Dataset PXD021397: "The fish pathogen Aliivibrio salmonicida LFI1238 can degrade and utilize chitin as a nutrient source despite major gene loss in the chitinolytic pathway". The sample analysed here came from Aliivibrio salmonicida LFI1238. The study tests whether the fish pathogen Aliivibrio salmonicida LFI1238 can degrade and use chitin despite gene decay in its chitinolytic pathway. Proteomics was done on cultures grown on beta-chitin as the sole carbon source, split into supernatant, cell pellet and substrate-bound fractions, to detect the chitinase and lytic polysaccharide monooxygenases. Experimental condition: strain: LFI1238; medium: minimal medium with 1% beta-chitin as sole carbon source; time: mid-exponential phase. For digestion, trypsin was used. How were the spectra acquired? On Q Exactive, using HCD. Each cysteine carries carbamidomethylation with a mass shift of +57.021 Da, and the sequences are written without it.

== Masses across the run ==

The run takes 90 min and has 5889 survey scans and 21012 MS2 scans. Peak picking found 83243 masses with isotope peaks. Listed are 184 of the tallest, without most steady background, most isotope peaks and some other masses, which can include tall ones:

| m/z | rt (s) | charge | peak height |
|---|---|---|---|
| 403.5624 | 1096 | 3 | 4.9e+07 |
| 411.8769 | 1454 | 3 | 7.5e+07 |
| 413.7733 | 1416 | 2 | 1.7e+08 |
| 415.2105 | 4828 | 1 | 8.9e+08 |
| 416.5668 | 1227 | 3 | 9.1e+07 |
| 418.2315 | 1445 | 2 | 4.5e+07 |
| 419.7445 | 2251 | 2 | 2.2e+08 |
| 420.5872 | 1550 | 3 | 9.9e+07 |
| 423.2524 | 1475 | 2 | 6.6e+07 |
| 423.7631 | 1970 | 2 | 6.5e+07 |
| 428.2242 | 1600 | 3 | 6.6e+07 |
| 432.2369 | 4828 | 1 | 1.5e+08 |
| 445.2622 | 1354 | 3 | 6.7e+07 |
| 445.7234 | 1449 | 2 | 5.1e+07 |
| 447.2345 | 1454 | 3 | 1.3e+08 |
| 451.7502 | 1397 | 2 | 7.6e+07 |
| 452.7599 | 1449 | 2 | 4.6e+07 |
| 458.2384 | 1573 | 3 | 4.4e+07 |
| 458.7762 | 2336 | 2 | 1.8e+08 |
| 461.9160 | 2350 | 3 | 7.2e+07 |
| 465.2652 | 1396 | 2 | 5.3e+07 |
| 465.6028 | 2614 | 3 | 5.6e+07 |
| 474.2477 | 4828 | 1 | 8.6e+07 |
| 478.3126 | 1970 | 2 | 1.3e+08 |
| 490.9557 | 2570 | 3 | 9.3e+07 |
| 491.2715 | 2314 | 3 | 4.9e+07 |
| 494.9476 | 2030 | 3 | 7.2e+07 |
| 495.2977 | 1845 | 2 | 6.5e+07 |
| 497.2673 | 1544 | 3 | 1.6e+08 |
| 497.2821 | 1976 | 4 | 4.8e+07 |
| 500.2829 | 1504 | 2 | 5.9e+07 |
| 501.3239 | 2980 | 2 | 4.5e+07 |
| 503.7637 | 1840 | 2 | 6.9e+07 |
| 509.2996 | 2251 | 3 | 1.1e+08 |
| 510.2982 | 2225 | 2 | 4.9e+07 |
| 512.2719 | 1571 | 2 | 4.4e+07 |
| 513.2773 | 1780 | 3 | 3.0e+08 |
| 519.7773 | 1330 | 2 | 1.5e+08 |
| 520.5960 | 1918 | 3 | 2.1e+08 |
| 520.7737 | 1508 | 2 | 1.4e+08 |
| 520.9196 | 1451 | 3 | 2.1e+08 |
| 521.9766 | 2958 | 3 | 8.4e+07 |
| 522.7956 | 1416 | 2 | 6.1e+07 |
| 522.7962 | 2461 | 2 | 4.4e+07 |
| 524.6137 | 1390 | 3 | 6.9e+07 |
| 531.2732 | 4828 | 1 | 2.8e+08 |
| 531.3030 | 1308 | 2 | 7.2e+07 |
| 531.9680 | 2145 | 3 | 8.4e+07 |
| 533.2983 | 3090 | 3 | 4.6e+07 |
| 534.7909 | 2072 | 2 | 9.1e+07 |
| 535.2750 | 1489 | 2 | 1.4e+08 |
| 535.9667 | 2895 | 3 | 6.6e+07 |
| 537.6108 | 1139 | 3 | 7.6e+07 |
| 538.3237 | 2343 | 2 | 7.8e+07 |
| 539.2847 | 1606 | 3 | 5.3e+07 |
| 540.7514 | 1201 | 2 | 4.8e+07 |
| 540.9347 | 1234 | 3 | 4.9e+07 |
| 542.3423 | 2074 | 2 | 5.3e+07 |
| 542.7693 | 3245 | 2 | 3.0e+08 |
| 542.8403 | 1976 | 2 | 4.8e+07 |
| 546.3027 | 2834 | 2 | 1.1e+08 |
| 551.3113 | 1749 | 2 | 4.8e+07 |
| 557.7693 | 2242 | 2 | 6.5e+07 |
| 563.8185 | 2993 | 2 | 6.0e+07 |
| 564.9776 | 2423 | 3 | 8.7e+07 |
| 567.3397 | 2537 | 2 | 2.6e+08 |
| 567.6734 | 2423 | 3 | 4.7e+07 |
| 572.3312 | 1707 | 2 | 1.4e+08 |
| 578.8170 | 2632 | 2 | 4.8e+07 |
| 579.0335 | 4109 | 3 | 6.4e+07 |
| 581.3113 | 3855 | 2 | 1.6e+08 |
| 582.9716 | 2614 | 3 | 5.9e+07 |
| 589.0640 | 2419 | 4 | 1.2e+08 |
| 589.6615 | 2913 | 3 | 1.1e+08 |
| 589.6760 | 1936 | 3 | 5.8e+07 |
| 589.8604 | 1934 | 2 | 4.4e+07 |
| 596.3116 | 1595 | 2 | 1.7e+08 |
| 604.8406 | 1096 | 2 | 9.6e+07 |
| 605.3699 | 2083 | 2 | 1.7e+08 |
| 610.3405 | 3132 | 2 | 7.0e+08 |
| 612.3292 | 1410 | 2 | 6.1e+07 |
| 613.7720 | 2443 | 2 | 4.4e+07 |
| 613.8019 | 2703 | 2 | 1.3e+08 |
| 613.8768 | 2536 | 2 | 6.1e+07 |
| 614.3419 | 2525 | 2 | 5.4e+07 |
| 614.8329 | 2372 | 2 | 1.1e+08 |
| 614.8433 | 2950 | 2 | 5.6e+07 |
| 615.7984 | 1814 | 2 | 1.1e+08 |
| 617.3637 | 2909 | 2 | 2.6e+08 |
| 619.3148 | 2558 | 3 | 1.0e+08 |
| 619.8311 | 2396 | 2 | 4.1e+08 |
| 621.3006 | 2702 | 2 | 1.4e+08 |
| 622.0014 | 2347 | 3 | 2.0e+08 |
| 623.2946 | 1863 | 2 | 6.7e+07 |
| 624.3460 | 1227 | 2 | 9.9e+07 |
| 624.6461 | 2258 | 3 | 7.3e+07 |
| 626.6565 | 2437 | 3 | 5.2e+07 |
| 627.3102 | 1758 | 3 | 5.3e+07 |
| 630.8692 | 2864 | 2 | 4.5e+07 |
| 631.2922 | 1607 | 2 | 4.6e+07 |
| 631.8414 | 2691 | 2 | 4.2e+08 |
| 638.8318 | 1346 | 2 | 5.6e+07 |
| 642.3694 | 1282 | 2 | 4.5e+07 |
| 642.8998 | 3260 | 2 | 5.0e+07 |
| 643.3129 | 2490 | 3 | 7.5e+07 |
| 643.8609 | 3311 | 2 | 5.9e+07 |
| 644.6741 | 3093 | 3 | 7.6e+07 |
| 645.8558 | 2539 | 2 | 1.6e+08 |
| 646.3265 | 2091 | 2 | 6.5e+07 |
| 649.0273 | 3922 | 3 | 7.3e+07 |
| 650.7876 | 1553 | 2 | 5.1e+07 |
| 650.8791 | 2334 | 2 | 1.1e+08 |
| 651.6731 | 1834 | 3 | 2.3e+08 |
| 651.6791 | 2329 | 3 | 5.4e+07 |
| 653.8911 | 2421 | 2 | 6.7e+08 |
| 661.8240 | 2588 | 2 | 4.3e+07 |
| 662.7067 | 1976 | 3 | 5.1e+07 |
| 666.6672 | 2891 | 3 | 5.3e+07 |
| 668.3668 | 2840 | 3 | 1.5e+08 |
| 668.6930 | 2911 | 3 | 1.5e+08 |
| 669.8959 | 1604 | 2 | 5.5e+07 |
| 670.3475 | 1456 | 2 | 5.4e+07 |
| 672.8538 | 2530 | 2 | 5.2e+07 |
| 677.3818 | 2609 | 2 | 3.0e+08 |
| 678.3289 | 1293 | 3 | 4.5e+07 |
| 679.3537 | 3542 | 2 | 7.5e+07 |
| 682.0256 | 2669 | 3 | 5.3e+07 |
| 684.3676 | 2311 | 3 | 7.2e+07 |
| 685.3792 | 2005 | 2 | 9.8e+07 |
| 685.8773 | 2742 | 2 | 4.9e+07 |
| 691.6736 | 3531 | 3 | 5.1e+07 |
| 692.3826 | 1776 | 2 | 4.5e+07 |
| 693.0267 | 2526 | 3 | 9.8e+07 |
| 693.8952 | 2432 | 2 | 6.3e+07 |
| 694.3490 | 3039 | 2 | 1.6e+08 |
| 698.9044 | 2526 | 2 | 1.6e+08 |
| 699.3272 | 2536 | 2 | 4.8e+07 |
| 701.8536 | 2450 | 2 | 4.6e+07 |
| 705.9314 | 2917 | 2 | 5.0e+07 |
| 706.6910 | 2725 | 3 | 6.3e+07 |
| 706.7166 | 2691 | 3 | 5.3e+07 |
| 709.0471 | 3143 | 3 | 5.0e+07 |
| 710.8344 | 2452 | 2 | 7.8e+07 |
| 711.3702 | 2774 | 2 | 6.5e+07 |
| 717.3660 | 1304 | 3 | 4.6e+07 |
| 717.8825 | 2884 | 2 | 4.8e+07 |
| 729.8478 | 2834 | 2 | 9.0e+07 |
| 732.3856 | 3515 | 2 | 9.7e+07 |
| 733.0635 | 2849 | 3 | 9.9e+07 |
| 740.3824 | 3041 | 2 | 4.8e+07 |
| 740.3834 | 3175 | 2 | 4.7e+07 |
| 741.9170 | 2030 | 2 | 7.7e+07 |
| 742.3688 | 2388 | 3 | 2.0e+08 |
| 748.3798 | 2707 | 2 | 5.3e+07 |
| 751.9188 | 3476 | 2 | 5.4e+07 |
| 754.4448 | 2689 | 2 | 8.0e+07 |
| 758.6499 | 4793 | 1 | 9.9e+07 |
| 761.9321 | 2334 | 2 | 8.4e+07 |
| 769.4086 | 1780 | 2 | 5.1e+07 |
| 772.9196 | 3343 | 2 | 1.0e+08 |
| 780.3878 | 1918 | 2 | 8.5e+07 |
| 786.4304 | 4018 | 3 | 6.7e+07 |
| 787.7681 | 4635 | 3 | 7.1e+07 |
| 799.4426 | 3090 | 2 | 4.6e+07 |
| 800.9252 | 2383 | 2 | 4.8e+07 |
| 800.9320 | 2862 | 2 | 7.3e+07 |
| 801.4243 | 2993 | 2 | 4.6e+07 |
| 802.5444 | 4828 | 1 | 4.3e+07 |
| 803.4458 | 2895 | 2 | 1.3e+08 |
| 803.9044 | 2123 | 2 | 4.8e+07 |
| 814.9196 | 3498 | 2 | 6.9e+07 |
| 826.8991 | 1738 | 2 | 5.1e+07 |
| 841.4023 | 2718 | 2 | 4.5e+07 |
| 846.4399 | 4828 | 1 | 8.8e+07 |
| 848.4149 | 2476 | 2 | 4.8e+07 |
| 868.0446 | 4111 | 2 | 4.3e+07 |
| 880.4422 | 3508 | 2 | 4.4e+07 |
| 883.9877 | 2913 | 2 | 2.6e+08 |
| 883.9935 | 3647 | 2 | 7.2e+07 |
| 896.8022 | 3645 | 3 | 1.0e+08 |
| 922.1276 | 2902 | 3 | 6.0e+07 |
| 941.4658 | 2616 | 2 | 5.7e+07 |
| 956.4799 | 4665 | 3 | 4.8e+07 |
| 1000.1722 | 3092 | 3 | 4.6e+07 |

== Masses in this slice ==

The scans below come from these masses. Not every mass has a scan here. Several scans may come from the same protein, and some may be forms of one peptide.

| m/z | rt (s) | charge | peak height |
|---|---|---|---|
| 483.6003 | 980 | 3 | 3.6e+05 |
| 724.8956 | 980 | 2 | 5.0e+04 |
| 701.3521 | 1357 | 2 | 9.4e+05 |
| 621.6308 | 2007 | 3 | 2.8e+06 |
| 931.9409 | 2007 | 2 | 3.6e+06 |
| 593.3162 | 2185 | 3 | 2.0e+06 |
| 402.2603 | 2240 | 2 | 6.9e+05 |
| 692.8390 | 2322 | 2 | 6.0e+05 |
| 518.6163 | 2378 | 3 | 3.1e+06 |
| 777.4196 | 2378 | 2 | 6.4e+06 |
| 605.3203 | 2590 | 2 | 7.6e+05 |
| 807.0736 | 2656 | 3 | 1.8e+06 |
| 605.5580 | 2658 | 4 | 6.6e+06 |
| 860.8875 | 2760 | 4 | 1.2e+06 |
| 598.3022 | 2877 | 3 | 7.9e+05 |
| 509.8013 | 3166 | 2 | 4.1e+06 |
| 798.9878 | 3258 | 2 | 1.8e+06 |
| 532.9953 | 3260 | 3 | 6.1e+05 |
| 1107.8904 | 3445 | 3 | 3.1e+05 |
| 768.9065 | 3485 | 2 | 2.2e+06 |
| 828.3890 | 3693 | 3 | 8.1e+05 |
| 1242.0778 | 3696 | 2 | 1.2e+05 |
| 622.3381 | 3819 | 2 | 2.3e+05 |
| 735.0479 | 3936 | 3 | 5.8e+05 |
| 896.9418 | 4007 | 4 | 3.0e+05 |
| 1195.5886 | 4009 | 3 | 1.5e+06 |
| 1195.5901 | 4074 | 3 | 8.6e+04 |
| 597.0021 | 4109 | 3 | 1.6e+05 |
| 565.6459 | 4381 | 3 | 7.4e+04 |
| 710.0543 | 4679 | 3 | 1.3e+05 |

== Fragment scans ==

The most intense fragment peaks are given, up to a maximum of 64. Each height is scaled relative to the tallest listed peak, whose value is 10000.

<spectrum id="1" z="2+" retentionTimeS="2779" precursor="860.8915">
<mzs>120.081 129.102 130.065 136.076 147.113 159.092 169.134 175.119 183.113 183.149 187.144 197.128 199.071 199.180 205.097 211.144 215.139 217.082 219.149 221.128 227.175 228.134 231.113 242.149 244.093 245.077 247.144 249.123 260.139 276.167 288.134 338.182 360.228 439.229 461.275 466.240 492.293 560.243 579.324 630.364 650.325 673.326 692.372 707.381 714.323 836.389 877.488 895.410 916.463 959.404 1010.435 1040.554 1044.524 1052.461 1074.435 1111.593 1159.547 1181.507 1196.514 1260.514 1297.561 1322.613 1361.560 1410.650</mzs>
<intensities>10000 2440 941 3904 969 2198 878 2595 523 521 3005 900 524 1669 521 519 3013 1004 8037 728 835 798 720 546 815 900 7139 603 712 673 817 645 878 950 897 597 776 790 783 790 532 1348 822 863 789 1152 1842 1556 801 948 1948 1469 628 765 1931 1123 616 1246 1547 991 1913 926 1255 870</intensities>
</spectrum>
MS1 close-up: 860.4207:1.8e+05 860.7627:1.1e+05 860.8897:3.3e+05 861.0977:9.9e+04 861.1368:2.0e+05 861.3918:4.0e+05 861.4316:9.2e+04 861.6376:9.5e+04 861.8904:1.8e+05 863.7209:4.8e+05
Assignment: FVITWDNMQM(+15.99)YTR, probable; or FVITWDNM(+15.99)QMYTR, unlikely
The doubt is over which residue is modified.
Peak assignments (top candidate):
175.119: y1
276.167: y2
439.229: y3
714.323: y5
959.404: y7
1074.435: y8
1260.514: y9
1361.560: y10
247.144: b2
360.228: b3
461.275: b4
650.325: y5-64
895.410: y7-64
1010.435: y8-64
1196.514: y9-64
1297.561: y10-64
1410.650: y11-64
219.149: a2
187.144: internal IT-28
197.128: internal IT-18
215.139: internal IT
260.139: internal TW-28
288.134: internal TW
120.081: imm. F
136.076: imm. Y
159.092: imm. W
Another precursor seems to contribute: RSDNSLYSEEFATFGADEVYDQSHAEGFIR/4 at m/z 860.89, with y4 492.293, b5 560.243, b6 673.326, y6 692.372, b7 836.389, y8 916.463, y9 1044.524, b9 1052.461, y10 1159.547, b10 1181.507, y11 1322.613

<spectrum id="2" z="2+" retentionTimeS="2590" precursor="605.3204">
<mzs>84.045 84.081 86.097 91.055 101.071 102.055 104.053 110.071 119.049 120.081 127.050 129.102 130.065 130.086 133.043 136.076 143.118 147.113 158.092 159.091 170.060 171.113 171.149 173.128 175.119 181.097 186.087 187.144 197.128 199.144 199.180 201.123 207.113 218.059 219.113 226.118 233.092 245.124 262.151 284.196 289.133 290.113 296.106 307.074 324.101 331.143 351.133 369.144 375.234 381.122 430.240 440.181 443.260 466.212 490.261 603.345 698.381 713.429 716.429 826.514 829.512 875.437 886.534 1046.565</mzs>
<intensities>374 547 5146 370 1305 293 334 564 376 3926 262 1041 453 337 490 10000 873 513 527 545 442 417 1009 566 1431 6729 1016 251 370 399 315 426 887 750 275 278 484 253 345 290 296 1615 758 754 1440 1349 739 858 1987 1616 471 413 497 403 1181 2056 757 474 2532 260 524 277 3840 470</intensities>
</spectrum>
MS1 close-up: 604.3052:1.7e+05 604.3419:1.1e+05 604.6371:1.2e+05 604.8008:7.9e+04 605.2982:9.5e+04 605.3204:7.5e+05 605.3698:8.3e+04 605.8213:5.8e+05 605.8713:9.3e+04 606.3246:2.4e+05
Assignment: YCGLLLDLSR, confident
Peak assignments:
175.119: y1
262.151: y2
375.234: y3
490.261: y4
603.345: y5
716.429: y6
829.512: y7
886.534: y8
1046.565: y9
324.101: b2
381.122: b3
158.092: y1-17
245.124: y2-17
296.106: a2
143.118: internal GL-28
171.113: internal GL
173.128: internal LS-28
201.123: internal LS
218.059: internal CG
284.196: internal GLL
331.143: internal CGL
86.097: imm. L/I
133.043: imm. C(cam)
136.076: imm. Y

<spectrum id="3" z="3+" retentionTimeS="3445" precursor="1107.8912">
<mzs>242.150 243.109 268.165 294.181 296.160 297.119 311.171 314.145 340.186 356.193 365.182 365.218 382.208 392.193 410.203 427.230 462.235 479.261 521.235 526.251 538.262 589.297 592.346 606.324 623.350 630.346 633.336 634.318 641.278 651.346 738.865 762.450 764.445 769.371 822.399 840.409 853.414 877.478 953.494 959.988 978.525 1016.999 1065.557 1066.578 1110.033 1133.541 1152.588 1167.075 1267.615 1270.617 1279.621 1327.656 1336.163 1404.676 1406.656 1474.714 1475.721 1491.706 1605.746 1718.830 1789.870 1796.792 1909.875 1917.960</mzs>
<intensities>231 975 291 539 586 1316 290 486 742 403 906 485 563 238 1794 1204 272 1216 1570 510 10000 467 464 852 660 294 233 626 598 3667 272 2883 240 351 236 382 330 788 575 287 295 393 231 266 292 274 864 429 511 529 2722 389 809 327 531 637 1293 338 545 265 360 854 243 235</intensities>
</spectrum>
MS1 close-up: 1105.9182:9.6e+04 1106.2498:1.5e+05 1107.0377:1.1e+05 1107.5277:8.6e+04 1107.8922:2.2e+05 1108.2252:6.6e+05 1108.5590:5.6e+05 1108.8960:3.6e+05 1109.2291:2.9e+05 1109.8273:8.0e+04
Assignment: none found

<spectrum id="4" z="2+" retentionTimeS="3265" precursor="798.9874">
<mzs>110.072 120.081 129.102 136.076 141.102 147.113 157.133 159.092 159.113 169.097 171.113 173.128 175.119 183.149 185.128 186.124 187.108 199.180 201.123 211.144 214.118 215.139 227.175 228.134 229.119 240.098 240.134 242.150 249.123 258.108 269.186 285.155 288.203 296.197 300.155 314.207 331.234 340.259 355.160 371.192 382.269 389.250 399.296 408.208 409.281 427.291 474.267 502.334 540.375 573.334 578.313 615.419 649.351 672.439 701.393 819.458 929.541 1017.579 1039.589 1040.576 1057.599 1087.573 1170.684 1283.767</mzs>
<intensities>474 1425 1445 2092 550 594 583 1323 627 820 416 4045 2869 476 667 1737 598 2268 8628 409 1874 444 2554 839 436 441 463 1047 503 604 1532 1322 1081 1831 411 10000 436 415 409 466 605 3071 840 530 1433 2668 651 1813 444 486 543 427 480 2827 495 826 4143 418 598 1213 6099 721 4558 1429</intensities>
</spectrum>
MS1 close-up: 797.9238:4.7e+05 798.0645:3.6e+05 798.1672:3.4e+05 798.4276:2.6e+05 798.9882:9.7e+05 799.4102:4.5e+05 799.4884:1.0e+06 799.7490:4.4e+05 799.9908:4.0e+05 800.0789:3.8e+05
Assignment: SLLLLQEQGLITLR, confident
Peak assignments:
175.119: y1
288.203: y2
389.250: y3
502.334: y4
615.419: y5
672.439: y6
929.541: y8
1057.599: y9
1170.684: y10
1283.767: y11
201.123: b2
314.207: b3
427.291: b4
540.375: b5
1039.589: y9-18
1040.576: y9-17
296.197: b3-18
409.281: b4-18
173.128: a2
399.296: a4
171.113: internal GL
199.180: internal LL-28
215.139: internal IT
227.175: internal LL
240.098: internal QE-18
242.150: internal LQ
258.108: internal QE
340.259: internal LLL
371.192: internal LQE
Another precursor seems to contribute: SVLNVEPNQQSISDAIQVAIDR/3 at m/z 799.42, with b2 187.108, y4 474.267, y5 573.334, y6 701.393, y10 1087.573

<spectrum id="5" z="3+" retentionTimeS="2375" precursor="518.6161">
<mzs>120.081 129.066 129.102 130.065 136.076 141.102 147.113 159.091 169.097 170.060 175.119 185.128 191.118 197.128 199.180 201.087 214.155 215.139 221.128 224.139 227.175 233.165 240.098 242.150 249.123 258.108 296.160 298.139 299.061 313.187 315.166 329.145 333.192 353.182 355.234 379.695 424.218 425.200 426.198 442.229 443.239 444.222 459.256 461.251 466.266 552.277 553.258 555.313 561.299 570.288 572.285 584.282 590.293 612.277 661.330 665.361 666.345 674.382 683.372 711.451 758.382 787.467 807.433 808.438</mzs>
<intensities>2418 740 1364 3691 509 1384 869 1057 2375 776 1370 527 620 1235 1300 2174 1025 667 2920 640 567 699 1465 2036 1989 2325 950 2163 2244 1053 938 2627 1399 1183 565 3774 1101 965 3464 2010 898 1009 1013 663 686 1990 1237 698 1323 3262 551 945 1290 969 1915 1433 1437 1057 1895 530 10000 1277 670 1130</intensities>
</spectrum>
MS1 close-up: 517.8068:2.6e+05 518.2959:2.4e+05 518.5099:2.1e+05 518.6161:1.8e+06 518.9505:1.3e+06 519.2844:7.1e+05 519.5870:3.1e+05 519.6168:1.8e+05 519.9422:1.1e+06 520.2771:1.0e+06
Assignment: QLAEQLLPAEQWK, confident
Peak assignments:
147.113: y1
333.192: y2
461.251: y3
590.293: y4
661.330: y5
758.382: y6
379.695: y6^2
242.150: b2
313.187: b3
442.229: b4
570.288: b5
683.372: b6
129.102: y1-18
443.239: y3-18
444.222: y3-17
572.285: y4-18
224.139: b2-18
296.160: b3-17
424.218: b4-18
425.200: b4-17
552.277: b5-18
553.258: b5-17
665.361: b6-18
666.345: b6-17
214.155: a2
141.102: internal PA-28
169.097: internal PA
185.128: internal LA
199.180: internal LL-28
201.087: internal AE
227.175: internal LL
240.098: internal EQ-18
258.108: internal EQ
298.139: internal PAE
329.145: internal AEQ
355.234: internal QLL
426.198: internal PAEQ
612.277: internal PAEQW
159.091: imm. W

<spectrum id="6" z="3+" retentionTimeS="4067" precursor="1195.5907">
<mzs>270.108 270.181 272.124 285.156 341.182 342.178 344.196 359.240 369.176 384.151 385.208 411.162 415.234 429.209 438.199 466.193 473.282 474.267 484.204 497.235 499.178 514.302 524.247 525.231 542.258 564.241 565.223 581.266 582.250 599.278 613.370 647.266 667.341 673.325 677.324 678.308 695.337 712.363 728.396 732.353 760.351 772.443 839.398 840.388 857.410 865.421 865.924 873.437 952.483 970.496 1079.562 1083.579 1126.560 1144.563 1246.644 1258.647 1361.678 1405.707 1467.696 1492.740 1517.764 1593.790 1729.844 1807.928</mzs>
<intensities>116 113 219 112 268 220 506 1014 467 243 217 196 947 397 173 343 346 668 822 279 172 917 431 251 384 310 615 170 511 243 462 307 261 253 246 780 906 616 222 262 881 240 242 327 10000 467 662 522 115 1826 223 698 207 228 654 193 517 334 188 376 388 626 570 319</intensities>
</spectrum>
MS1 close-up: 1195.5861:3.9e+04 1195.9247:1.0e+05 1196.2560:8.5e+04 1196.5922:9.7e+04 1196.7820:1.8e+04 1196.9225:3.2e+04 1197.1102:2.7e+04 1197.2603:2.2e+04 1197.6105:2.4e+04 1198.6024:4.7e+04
Assignment: EANNLGIPVFAVVDTNSNPDGVDYIIPGNDDAIR, probable
Peak assignments:
359.240: y3
474.267: y4
857.410: y8
429.209: y8^2
970.496: y9
1083.579: y10
1246.644: y11
1361.678: y12
1517.764: y14
1729.844: y16
865.421: y16^2
542.258: b5
599.278: b6
712.363: b7
839.398: y8-18
840.388: y8-17
952.483: y9-18
411.162: b4-18
524.247: b5-18
525.231: b5-17
581.266: b6-18
582.250: b6-17
695.337: b7-17
270.108: internal PDG
270.181: internal AVV
272.124: internal DGV
285.156: internal NLG
342.178: internal NNL
344.196: internal PVF
369.176: internal PDGV
384.151: internal NPDG
385.208: internal AVVD
415.234: internal PVFA
484.204: internal PDGVD
499.178: internal PGNDD
514.302: internal PVFAV
613.370: internal PVFAVV
647.266: internal PDGVDY
865.924: y16^2 isotope

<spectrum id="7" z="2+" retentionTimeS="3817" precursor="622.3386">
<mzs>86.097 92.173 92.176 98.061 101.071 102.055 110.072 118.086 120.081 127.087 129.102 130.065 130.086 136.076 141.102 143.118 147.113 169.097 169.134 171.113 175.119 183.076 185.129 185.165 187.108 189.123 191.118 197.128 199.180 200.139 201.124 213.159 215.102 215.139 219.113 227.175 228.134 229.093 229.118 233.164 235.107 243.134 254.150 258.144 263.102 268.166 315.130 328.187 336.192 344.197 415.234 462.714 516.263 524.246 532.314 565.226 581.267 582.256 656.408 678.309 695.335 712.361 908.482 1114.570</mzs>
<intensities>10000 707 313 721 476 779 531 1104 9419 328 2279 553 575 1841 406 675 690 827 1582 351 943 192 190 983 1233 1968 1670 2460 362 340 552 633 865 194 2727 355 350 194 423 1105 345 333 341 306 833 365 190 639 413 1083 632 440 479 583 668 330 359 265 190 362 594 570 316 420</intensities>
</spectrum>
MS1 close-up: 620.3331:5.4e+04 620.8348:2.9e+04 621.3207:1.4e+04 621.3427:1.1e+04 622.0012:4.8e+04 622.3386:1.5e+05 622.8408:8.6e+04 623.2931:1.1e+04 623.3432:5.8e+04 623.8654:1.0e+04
Assignment: EANNLGIPVFAV, likely
Peak assignments:
118.086: y1
189.123: y2
336.192: y3
532.314: y5
315.130: b3
712.361: b7
908.482: b9
171.113: y2-18
183.076: b2-18
524.246: b5-18
581.267: b6-18
582.256: b6-17
695.335: b7-17
102.055: a1
169.134: internal PV-28
191.118: internal FA-28
197.128: internal PV
200.139: internal NL-28
219.113: internal FA
228.134: internal NL
229.093: internal NN
268.166: internal GIP
344.197: internal PVF
415.234: internal PVFA
86.097: imm. L/I
120.081: imm. F

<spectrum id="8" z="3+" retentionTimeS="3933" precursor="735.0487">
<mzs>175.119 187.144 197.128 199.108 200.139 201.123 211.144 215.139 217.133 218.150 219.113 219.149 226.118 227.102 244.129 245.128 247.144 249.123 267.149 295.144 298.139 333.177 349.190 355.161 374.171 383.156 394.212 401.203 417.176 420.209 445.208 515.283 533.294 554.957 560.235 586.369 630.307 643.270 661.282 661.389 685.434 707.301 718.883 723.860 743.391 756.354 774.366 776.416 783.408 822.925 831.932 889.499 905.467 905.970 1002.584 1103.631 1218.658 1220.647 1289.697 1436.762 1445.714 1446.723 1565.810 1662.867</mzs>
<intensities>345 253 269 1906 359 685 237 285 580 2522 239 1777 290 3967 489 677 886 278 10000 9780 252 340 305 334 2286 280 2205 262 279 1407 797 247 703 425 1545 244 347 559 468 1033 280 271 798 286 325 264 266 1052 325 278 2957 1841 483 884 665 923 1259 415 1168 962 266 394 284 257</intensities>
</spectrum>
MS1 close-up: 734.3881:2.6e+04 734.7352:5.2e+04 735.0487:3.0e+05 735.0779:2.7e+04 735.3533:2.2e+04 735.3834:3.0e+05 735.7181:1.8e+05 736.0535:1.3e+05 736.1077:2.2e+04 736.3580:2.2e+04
Assignment: FFVFPEFADTIIDKISDAK, confident
Peak assignments:
218.150: y2
333.177: y3
420.209: y4
533.294: y5
267.149: y5^2
661.389: y6
776.416: y7
889.499: y8
1002.584: y9
1103.631: y10
1218.658: y11
1289.697: y12
1436.762: y13
718.883: y13^2
1565.810: y14
783.408: y14^2
1662.867: y15
831.932: y15^2
905.467: y16^2
295.144: b2
394.212: b3
200.139: y2-18
201.123: y2-17
515.283: y5-18
822.925: y15-18^2
187.144: internal TI-28
197.128: internal TI-18
199.108: internal PE-28
215.139: internal TI
217.133: internal FP-28
219.113: internal FA
219.149: internal FV-28
227.102: internal PE
244.129: internal DK
245.128: internal FP
247.144: internal FV
374.171: internal FPE
401.203: internal ADTI
445.208: internal PEFA
560.235: internal PEFAD
661.282: internal PEFADT
905.970: y16^2 isotope

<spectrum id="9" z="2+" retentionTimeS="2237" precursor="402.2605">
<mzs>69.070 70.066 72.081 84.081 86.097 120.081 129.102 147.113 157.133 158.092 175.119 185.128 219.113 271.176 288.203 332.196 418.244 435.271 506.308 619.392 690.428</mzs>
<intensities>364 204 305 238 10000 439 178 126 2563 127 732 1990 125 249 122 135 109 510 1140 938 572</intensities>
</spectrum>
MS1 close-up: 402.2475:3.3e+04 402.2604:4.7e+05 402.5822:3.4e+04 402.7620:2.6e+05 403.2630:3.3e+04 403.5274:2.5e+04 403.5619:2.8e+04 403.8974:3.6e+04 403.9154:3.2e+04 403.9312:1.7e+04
Assignment: IAIAFLR, confident
Peak assignments:
175.119: y1
288.203: y2
435.271: y3
506.308: y4
619.392: y5
690.428: y6
185.128: b2
158.092: y1-17
271.176: y2-17
418.244: y3-17
157.133: a2
219.113: internal AF
332.196: internal IAF
86.097: imm. L/I
120.081: imm. F

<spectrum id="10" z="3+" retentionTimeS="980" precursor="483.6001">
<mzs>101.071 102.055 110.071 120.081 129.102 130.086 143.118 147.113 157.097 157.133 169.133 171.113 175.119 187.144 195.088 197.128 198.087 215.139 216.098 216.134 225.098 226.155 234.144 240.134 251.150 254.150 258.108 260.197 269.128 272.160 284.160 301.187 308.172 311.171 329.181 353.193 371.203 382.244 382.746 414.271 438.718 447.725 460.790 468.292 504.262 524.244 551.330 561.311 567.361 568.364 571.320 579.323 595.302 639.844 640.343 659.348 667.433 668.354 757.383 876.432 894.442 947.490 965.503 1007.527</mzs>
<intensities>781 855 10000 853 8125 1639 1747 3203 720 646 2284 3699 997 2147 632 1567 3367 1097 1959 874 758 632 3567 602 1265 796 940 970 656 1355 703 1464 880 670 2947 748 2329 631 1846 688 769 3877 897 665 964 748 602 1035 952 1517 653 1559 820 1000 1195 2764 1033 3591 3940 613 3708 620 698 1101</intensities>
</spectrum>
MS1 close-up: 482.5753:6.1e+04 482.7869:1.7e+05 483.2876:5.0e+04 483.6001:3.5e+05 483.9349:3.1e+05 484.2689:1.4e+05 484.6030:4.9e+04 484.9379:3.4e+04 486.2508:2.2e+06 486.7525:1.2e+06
Assignment: IGSALLHGESIHSK, confident
Peak assignments:
147.113: y1
234.144: y2
371.203: y3
571.320: y5
757.383: y7
894.442: y8
447.725: y8^2
1007.527: y9
504.262: y9^2
639.844: y12^2
668.354: y13^2
171.113: b2
329.181: b4
965.503: b10
129.102: y1-18
130.086: y1-17
216.134: y2-18
353.193: y3-18
876.432: y8-18
438.718: y8-18^2
659.348: y13-18^2
240.134: b3-18
311.171: b4-18
947.490: b10-18
143.118: a2
301.187: a4
195.088: internal HG
198.087: internal GSA-18
216.098: internal GSA
225.098: internal HS
251.150: internal LH
254.150: internal SAL-18
272.160: internal SAL
308.172: internal LHG
102.055: imm. E
110.071: imm. H
640.343: y12^2 isotope

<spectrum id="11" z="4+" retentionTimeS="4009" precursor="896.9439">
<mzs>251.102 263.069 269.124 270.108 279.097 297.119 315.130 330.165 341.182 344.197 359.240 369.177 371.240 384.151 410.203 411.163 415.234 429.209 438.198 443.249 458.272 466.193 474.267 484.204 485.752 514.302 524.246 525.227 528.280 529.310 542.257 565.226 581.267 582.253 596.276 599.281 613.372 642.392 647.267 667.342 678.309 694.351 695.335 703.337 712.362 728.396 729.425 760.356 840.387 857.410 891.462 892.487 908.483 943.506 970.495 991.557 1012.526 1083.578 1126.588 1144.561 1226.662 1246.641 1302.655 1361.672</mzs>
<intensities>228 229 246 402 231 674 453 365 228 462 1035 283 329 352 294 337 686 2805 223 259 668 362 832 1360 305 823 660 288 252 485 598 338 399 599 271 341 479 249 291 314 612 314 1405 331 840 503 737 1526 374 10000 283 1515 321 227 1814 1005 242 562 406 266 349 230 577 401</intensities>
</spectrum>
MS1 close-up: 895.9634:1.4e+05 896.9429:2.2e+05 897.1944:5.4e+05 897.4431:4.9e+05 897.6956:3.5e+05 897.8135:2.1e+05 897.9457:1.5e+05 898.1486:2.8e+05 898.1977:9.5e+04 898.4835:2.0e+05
Same neutral mass as scan 6, in a different charge state. The peaks in common include that scan's y3, y4, y8, y8^2, y9, y10, y11 and y12.
Assignment: EANNLGIPVFAVVDTNSNPDGVDYIIPGNDDAIR, probable
Peak assignments:
359.240: y3
474.267: y4
703.337: y6
760.356: y7
857.410: y8
429.209: y8^2
970.495: y9
485.752: y9^2
1083.578: y10
1246.641: y11
1361.672: y12
315.130: b3
542.257: b5
599.281: b6
712.362: b7
908.483: b9
1126.588: b11
840.387: y8-17
297.119: b3-18
411.163: b4-18
524.246: b5-18
525.227: b5-17
581.267: b6-18
582.253: b6-17
694.351: b7-18
695.335: b7-17
891.462: b9-17
251.102: internal DY-28
269.124: internal PGN
270.108: internal PDG
279.097: internal DY
344.197: internal PVF
369.177: internal PDGV
384.151: internal NPDG
415.234: internal PVFA
484.204: internal PDGVD
514.302: internal PVFAV
613.372: internal PVFAVV
647.267: internal PDGVDY
Another precursor seems to contribute: TIDLIKEDLGQIDM(+15.99)VVYSLASPVR/3 at m/z 897.81, with b3 330.165, y3 371.240, b4 443.249, y4 458.272, y5 529.310, y6 642.392, y7 729.425, y8 892.487, y9 991.557, b11 1226.662

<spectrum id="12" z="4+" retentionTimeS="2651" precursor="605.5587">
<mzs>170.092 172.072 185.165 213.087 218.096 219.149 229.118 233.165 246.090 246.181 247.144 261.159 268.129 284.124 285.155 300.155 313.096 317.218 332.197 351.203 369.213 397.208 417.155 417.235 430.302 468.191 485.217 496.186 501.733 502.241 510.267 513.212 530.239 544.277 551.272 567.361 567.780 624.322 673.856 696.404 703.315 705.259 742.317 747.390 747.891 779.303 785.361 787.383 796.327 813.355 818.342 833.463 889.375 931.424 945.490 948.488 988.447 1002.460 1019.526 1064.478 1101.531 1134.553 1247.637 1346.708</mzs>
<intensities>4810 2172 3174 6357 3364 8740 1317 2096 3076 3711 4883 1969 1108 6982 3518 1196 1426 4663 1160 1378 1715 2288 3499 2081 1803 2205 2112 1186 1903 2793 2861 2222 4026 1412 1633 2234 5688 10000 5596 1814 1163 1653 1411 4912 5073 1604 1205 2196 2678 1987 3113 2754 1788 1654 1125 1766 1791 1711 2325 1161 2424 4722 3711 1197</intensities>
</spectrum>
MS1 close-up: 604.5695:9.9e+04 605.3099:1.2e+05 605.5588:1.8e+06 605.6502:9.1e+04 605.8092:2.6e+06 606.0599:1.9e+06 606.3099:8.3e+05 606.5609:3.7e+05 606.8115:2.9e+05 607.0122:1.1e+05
Assignment: NMNGLPDALFVIDADHEHIAVK, confident
Peak assignments:
246.181: y2
317.218: y3
430.302: y4
567.361: y5
696.404: y6
833.463: y7
417.235: y7^2
948.488: y8
1019.526: y9
510.267: y9^2
1134.553: y10
567.780: y10^2
1247.637: y11
624.322: y11^2
1346.708: y12
673.856: y12^2
747.390: y13^2
945.490: y17^2
246.090: b2
417.155: b4
530.239: b5
742.317: b7
813.355: b8
513.212: b5-17
796.327: b8-17
218.096: a2
502.241: a5
785.361: a8
172.072: internal NG
213.087: internal PD
219.149: internal FV-28
229.118: internal ID
233.165: internal LF-28
247.144: internal FV
261.159: internal LF
284.124: internal PDA
285.155: internal NGL
300.155: internal DAL
332.197: internal ALF
397.208: internal LPDA
544.277: internal PDALF
747.891: y13^2 isotope

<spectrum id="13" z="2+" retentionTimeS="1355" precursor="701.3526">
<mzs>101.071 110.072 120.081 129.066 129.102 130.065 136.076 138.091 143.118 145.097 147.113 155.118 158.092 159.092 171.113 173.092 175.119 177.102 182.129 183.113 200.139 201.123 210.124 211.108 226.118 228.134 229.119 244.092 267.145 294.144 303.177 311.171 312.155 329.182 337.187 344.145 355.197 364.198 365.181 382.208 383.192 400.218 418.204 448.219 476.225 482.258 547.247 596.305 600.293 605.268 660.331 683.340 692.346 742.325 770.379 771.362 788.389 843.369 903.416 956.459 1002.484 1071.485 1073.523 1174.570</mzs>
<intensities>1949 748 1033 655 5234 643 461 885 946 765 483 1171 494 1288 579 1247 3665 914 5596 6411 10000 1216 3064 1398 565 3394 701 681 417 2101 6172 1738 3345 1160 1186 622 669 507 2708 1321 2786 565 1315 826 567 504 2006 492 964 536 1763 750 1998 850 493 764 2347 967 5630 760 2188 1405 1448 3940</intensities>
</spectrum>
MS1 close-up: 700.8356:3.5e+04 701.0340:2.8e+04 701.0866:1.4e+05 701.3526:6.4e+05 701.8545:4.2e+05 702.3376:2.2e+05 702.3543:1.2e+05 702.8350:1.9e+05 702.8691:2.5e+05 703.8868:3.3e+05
Assignment: QVTAVDQIEDGAR, confident
Peak assignments:
175.119: y1
303.177: y3
418.204: y4
547.247: y5
660.331: y6
788.389: y7
903.416: y8
1002.484: y9
1073.523: y10
1174.570: y11
228.134: b2
329.182: b3
400.218: b4
158.092: y1-17
770.379: y7-18
771.362: y7-17
210.124: b2-18
211.108: b2-17
311.171: b3-18
312.155: b3-17
382.208: b4-18
383.192: b4-17
482.258: b5-17
596.305: b6-18
101.071: a1
200.139: a2
692.346: precursor-18^2
129.066: internal GA
143.118: internal AV-28
145.097: internal TA-28
171.113: internal AV
173.092: internal TA
183.113: internal VT-18
201.123: internal VT
244.092: internal DQ

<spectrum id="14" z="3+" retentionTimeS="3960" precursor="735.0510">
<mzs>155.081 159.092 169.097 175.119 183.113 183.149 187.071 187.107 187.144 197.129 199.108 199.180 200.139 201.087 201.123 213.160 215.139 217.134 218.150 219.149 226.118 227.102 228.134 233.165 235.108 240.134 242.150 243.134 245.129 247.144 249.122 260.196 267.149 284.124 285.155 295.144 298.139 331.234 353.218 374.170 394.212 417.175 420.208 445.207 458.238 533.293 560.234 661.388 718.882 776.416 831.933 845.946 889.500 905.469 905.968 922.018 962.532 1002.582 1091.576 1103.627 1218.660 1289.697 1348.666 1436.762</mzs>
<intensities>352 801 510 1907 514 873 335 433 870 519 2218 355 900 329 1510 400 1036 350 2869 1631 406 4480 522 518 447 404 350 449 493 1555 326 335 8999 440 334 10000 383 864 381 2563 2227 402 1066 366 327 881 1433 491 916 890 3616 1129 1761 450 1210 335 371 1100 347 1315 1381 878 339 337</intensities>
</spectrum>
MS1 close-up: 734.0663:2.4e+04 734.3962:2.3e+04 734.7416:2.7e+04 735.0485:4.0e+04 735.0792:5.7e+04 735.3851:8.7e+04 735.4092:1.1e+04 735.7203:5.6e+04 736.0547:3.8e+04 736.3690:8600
Same precursor as scan 8 and at about the same time. The peaks in common include that scan's y9, y10, y11, y12, y13, y13^2, y15^2 and y16^2.
Assignment: FFVFPEFADTIIDKISDAK, confident
Peak assignments:
218.150: y2
420.208: y4
533.293: y5
267.149: y5^2
661.388: y6
776.416: y7
889.500: y8
1002.582: y9
1103.627: y10
1218.660: y11
1289.697: y12
1436.762: y13
718.882: y13^2
831.933: y15^2
905.469: y16^2
295.144: b2
394.212: b3
200.139: y2-18
201.123: y2-17
187.071: internal AD
187.144: internal TI-28
197.129: internal TI-18
199.108: internal PE-28
215.139: internal TI
217.134: internal FP-28
219.149: internal FV-28
227.102: internal PE
245.129: internal FP
247.144: internal FV
374.170: internal FPE
445.207: internal PEFA
560.234: internal PEFAD

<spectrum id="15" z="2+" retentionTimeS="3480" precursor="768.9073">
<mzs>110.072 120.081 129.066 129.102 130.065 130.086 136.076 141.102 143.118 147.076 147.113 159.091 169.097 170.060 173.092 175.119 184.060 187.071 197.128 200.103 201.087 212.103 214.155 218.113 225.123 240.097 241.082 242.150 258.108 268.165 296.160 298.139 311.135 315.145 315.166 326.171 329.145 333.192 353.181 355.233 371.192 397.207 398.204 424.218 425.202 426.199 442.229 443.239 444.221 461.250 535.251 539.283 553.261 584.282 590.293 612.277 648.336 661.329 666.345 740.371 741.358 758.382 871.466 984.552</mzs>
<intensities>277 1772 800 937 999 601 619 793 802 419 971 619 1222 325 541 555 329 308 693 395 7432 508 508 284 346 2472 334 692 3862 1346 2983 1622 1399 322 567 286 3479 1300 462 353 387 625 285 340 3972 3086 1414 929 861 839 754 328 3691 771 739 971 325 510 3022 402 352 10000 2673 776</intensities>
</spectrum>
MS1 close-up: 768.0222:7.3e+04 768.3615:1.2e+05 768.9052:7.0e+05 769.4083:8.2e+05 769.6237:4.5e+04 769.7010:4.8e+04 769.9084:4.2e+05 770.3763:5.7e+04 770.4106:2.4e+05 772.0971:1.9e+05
Against scan 5, this peptide measures about 17.03 Da lighter. The peaks in common include scan 5's y1, y2, y3, y4, y5 and y6. Moved by the same mass: scan 5's b2 to 225.123, b3 to 296.160, b4 to 425.202, b5 to 553.261, b6 to 666.345.
Assignment: (-17.03)-QLAEQLLPAEQWK, confident
Peak assignments:
147.113: y1
333.192: y2
461.250: y3
590.293: y4
661.329: y5
758.382: y6
871.466: y7
984.552: y8
225.123: b2
296.160: b3
425.202: b4
553.261: b5
666.345: b6
129.102: y1-18
130.086: y1-17
443.239: y3-18
444.221: y3-17
740.371: y6-18
741.358: y6-17
535.251: b5-18
648.336: b6-18
197.128: a2
268.165: a3
397.207: a4
141.102: internal PA-28
169.097: internal PA
173.092: internal AE-28
201.087: internal AE
214.155: internal QL-28
240.097: internal EQ-18
242.150: internal QL
258.108: internal EQ
298.139: internal PAE
311.135: internal AEQ-18
315.145: internal QW
329.145: internal AEQ
353.181: internal EQL-18
355.233: internal QLL
371.192: internal EQL
426.199: internal PAEQ
442.229: internal LAEQ
612.277: internal PAEQW
159.091: imm. W

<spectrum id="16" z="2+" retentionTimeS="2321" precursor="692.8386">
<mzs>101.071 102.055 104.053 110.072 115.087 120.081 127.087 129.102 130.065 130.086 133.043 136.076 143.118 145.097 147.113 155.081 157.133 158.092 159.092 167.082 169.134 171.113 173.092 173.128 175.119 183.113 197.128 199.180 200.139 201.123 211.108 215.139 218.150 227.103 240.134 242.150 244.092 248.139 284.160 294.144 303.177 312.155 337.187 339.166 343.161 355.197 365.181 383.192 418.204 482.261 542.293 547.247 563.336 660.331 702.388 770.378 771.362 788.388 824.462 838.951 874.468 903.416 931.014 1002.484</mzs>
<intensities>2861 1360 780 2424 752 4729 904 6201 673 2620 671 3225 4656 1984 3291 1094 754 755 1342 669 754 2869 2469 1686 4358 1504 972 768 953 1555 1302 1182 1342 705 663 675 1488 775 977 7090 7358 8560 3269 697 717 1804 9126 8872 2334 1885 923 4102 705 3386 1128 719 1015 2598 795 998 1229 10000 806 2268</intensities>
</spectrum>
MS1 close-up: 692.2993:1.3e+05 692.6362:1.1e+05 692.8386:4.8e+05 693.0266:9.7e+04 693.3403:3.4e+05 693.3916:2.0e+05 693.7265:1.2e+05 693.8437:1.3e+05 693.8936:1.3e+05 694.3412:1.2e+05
Against scan 13, the neutral mass is about 17.03 Da lighter. Shared peaks include that scan's y1, y3, y4, y5, y6, y7, y8 and y9. Shifted by that mass: that scan's b2 to 211.108, b3 to 312.155, b4 to 383.192.
Assignment: (-17.03)-QVTAVDQIEDGAR, confident
Peak assignments:
175.119: y1
303.177: y3
418.204: y4
547.247: y5
660.331: y6
788.388: y7
903.416: y8
1002.484: y9
211.108: b2
312.155: b3
383.192: b4
482.261: b5
158.092: y1-17
770.378: y7-18
771.362: y7-17
294.144: b3-18
365.181: b4-18
183.113: a2
284.160: a3
355.197: a4
143.118: internal AV-28
145.097: internal TA-28
155.081: internal TA-18
171.113: internal AV
173.092: internal TA
173.128: internal VT-28
201.123: internal VT
242.150: internal QI
244.092: internal DQ
343.161: internal VDQ
101.071: imm. Q
102.055: imm. E

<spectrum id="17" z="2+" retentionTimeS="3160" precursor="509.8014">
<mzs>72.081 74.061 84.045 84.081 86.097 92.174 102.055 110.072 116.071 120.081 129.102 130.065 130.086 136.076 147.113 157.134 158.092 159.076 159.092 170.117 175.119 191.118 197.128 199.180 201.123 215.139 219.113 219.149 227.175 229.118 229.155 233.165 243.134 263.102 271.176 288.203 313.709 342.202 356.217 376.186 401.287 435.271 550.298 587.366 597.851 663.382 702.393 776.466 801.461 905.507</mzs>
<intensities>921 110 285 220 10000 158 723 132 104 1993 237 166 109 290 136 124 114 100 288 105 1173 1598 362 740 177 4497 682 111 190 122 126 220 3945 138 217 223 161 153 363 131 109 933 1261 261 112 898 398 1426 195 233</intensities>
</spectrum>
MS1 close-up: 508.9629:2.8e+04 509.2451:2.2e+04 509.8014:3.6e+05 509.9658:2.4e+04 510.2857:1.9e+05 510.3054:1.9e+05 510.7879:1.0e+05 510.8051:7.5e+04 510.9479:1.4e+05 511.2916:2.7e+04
Assignment: LELIDFIR, confident
Peak assignments:
175.119: y1
288.203: y2
435.271: y3
550.298: y4
663.382: y5
776.466: y6
905.507: y7
243.134: b2
356.217: b3
158.092: y1-17
271.176: y2-17
215.139: a2
199.180: internal LI-28
201.123: internal ID-28
227.175: internal LI
229.118: internal ID
263.102: internal DF
342.202: internal LID
376.186: internal IDF
84.045: imm. E-18
86.097: imm. L/I
102.055: imm. E
120.081: imm. F

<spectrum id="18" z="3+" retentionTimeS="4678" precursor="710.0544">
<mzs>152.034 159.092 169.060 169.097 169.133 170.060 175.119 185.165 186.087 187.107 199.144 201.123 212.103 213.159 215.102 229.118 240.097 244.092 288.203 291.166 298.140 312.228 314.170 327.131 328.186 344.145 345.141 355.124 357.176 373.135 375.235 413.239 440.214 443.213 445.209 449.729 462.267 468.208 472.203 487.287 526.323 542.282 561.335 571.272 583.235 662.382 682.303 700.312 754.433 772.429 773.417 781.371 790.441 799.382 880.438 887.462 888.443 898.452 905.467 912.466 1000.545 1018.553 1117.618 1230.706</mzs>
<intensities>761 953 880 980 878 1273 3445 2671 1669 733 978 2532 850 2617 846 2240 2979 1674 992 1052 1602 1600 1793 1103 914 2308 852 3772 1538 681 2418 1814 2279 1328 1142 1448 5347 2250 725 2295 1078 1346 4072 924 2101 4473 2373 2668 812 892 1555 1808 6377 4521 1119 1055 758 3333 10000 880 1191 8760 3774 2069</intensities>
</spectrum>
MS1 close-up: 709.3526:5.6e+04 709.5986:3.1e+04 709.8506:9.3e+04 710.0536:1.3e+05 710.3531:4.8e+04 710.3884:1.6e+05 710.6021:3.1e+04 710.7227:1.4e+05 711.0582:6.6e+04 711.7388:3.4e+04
Assignment: EQDIDVVVLVIDQTVSSLR, confident
Peak assignments:
175.119: y1
288.203: y2
375.235: y3
462.267: y4
561.335: y5
662.382: y6
790.441: y7
905.467: y8
1018.553: y9
1117.618: y10
1230.706: y11
373.135: b3
700.312: b6
799.382: b7
898.452: b8
772.429: y7-18
773.417: y7-17
887.462: y8-18
888.443: y8-17
1000.545: y9-18
240.097: b2-18
355.124: b3-18
468.208: b4-18
583.235: b5-18
682.303: b6-18
781.371: b7-18
880.438: b8-18
345.141: a3
169.097: internal VS-18
185.165: internal VL-28
187.107: internal VS
199.144: internal VV
201.123: internal TV
213.159: internal VL
215.102: internal DV
229.118: internal DI
244.092: internal QD
312.228: internal VVL
314.170: internal DVV
328.186: internal IDV
344.145: internal DID
357.176: internal QDI
413.239: internal DVVV
443.213: internal DIDV
472.203: internal QDID

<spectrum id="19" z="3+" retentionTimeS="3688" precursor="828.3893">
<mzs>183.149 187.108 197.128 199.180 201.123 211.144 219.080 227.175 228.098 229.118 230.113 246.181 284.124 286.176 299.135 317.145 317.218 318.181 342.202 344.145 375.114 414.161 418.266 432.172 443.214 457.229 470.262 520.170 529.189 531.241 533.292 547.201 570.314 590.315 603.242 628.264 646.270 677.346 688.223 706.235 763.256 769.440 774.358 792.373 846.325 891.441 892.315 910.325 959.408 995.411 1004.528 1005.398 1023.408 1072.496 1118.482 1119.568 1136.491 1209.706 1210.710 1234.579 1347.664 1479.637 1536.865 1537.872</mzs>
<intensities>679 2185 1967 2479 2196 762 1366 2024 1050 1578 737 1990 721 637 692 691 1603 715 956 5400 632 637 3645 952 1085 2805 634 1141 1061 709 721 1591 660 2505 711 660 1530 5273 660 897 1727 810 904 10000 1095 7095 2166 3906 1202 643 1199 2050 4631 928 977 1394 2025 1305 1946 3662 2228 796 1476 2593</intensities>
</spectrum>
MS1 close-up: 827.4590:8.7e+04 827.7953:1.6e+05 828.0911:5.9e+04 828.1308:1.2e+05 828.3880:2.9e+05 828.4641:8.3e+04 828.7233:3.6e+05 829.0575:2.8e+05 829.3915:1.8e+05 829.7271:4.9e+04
Assignment: AM(+15.99)EGDGEGFIIIDDLVDSGDTAVK, confident
Peak assignments:
246.181: y2
317.218: y3
418.266: y4
533.292: y5
590.315: y6
677.346: y7
792.373: y8
891.441: y9
1004.528: y10
1234.579: y12
1347.664: y13
219.080: b2
520.170: b5
706.235: b7
763.256: b8
910.325: b9
1023.408: b10
1136.491: b11
1479.637: b14
201.123: y4-17^2
774.358: y8-18
284.124: b3-64
688.223: b7-18
846.325: b9-64
892.315: b9-18
959.408: b10-64
1005.398: b10-18
1072.496: b11-64
1118.482: b11-18
995.411: a10
199.180: internal II-28
227.175: internal II
229.118: internal ID
318.181: internal GFI
342.202: internal IID
344.145: internal IDD
375.114: internal DSGD
443.214: internal DDLV
457.229: internal IIDD

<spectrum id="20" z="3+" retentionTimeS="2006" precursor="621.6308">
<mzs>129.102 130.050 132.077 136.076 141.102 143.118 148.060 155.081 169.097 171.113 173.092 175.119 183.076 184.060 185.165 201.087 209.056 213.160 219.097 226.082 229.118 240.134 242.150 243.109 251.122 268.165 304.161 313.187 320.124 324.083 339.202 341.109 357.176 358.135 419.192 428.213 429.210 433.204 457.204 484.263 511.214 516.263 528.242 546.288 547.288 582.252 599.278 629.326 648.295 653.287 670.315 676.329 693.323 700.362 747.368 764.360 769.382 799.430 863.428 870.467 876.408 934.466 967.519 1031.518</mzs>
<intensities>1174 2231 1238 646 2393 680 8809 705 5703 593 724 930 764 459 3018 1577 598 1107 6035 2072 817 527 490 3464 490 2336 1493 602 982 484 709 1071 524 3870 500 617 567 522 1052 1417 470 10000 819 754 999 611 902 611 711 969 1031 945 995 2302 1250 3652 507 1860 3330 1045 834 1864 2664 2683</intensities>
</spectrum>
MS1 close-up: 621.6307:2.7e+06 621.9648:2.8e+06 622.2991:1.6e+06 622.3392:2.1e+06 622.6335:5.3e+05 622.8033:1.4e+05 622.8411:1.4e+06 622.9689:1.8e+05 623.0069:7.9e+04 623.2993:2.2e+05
Assignment: NQDVAAAVAEKDGFVEAE, confident
Peak assignments:
148.060: y1
219.097: y2
243.109: b2
358.135: b3
457.204: b4
528.242: b5
599.278: b6
670.315: b7
769.382: b8
130.050: y1-18
201.087: y2-18
876.408: y8-18
226.082: b2-17
341.109: b3-17
511.214: b5-17
582.252: b6-17
653.287: b7-17
429.210: a4
242.150: internal VAA
313.187: internal VAAA
320.124: internal DGF
357.176: internal DVAA
419.192: internal DGFV
Another precursor seems to contribute: VLPAVAM(+15.99)LEER/2 at m/z 622.34, with y1 175.119, b2 213.160, y2 304.161, y3 433.204, y4 546.288, y5 693.323, y6 764.360, y7 863.428, y8 934.466, y9 1031.518

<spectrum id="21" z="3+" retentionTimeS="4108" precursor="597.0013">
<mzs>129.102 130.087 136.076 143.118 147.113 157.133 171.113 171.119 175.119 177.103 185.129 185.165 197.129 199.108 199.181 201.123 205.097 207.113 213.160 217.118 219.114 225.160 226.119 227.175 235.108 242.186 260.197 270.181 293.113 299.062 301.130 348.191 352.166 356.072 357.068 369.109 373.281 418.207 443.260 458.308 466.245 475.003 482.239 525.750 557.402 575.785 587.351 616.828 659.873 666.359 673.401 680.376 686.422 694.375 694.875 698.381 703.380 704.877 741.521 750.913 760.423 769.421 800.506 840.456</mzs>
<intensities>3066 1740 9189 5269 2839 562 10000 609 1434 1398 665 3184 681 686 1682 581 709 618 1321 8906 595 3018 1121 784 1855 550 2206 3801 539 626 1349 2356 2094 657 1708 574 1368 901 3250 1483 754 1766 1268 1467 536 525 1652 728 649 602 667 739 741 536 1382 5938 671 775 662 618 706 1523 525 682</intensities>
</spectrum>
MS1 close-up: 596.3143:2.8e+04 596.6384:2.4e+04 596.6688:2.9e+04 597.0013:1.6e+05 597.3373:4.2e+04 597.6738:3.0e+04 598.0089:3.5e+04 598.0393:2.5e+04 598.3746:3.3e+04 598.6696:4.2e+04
Assignment: unidentified

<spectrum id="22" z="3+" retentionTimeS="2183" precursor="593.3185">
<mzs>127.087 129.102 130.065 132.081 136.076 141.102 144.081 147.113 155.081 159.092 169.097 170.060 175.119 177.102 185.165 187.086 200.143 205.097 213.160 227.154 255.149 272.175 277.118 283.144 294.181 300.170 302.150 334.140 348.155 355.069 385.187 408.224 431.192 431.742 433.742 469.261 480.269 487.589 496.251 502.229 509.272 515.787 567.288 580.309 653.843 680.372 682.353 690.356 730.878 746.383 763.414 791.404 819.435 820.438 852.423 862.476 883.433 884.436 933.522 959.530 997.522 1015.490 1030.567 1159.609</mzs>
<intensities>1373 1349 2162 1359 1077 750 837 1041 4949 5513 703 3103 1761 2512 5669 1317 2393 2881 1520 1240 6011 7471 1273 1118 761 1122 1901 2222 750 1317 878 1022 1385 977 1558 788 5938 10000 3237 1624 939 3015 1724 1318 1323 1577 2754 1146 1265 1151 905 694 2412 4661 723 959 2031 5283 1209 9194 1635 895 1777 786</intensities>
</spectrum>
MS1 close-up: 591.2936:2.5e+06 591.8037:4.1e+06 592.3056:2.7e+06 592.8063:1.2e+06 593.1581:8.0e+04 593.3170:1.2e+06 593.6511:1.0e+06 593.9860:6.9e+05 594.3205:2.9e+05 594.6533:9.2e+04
Assignment: none found

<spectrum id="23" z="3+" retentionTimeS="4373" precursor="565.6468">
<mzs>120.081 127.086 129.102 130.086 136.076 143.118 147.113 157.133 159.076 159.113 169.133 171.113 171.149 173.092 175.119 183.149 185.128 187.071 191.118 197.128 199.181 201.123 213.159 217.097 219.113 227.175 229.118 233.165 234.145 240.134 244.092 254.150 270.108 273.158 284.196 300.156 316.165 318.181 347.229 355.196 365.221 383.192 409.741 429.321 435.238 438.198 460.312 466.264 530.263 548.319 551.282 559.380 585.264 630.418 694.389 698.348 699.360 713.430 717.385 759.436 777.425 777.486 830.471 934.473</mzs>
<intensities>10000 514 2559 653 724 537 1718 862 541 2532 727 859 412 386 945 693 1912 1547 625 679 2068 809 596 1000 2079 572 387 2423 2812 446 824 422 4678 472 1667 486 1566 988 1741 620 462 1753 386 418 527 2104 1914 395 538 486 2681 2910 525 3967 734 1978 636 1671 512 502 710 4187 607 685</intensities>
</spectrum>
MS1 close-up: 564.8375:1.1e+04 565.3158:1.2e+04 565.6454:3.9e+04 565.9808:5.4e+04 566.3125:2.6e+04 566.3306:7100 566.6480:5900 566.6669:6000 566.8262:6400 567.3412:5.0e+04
Assignment: unknown

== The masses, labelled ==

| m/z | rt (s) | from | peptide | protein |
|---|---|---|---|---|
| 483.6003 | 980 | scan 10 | IGSALLHGESIHSK | tadZ |
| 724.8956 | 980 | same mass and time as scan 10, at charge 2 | IGSALLHGESIHSK | tadZ |
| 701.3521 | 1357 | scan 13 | QVTAVDQIEDGAR | metQ |
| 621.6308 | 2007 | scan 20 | NQDVAAAVAEKDGFVEAE | rpsB |
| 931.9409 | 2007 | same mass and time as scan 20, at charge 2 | NQDVAAAVAEKDGFVEAE | rpsB |
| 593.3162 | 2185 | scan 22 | no label | - |
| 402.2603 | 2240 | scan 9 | IAIAFLR | Adenylate cyclase (B6EM01) |
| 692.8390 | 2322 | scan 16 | (-17.03)-QVTAVDQIEDGAR | metQ |
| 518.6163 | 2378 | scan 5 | QLAEQLLPAEQWK | gpt |
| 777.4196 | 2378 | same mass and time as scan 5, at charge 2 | QLAEQLLPAEQWK | gpt |
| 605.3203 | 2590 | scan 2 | YCGLLLDLSR | Adenylate cyclase (B6EM01) |
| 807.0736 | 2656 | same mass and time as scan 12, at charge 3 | NMNGLPDALFVIDADHEHIAVK | rpsB |
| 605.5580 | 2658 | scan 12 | NMNGLPDALFVIDADHEHIAVK | rpsB |
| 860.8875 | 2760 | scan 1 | FVITWDNMQM(+15.99)YTR (site uncertain) | gpt |
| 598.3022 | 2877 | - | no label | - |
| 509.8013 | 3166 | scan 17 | LELIDFIR | tadZ |
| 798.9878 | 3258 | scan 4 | SLLLLQEQGLITLR | metQ |
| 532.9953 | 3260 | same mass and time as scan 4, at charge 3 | SLLLLQEQGLITLR | metQ |
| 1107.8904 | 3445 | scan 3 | no label | - |
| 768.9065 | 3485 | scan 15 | (-17.03)-QLAEQLLPAEQWK | gpt |
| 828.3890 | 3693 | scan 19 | AM(+15.99)EGDGEGFIIIDDLVDSGDTAVK | gpt |
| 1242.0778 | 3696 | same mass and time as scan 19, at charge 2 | AM(+15.99)EGDGEGFIIIDDLVDSGDTAVK | gpt |
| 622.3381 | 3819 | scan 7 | EANNLGIPVFAV (uncertain) | rpsB, if the peptide is right |
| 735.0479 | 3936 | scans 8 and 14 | FFVFPEFADTIIDKISDAK | Adenylate cyclase (B6EM01) |
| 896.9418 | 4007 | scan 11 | EANNLGIPVFAVVDTNSNPDGVDYIIPGNDDAIR | rpsB |
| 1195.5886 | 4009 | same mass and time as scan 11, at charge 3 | EANNLGIPVFAVVDTNSNPDGVDYIIPGNDDAIR | rpsB |
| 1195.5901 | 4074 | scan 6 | EANNLGIPVFAVVDTNSNPDGVDYIIPGNDDAIR | rpsB |
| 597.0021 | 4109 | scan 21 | no label | - |
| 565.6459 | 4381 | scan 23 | no label | - |
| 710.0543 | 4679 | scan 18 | EQDIDVVVLVIDQTVSSLR | tadZ |

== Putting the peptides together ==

- Scans 1, 5, 15 and 19: 3 peptides of Xanthine-guanine phosphoribosyltransferase (gpt, B6EIE9). These scans cover residues 5-30 and 76-99 of its 152 residues.
- Scans 2, 8, 9 and 14: 3 peptides of Adenylate cyclase (VSAL_I2680, B6EM01). These scans cover residues 9-27, 258-264 and 348-357 of its 505 residues.
- Scans 4, 13 and 16: 2 peptides of Lipoprotein (metQ, B6EHZ4). These scans cover residues 120-132 and 145-158 of its 269 residues.
- Scans 6, 11, 12 and 20: 3 peptides of Small ribosomal subunit protein uS2 (rpsB, B6EK57). These scans cover residues 153-208 and 226-243 of its 243 residues. Scan 7 may belong here too.
- Scans 10, 17 and 18: 3 peptides of Type II secretion system protein Z (tadZ, B6EQZ5). These scans cover residues 124-131, 284-302 and 358-371 of its 405 residues.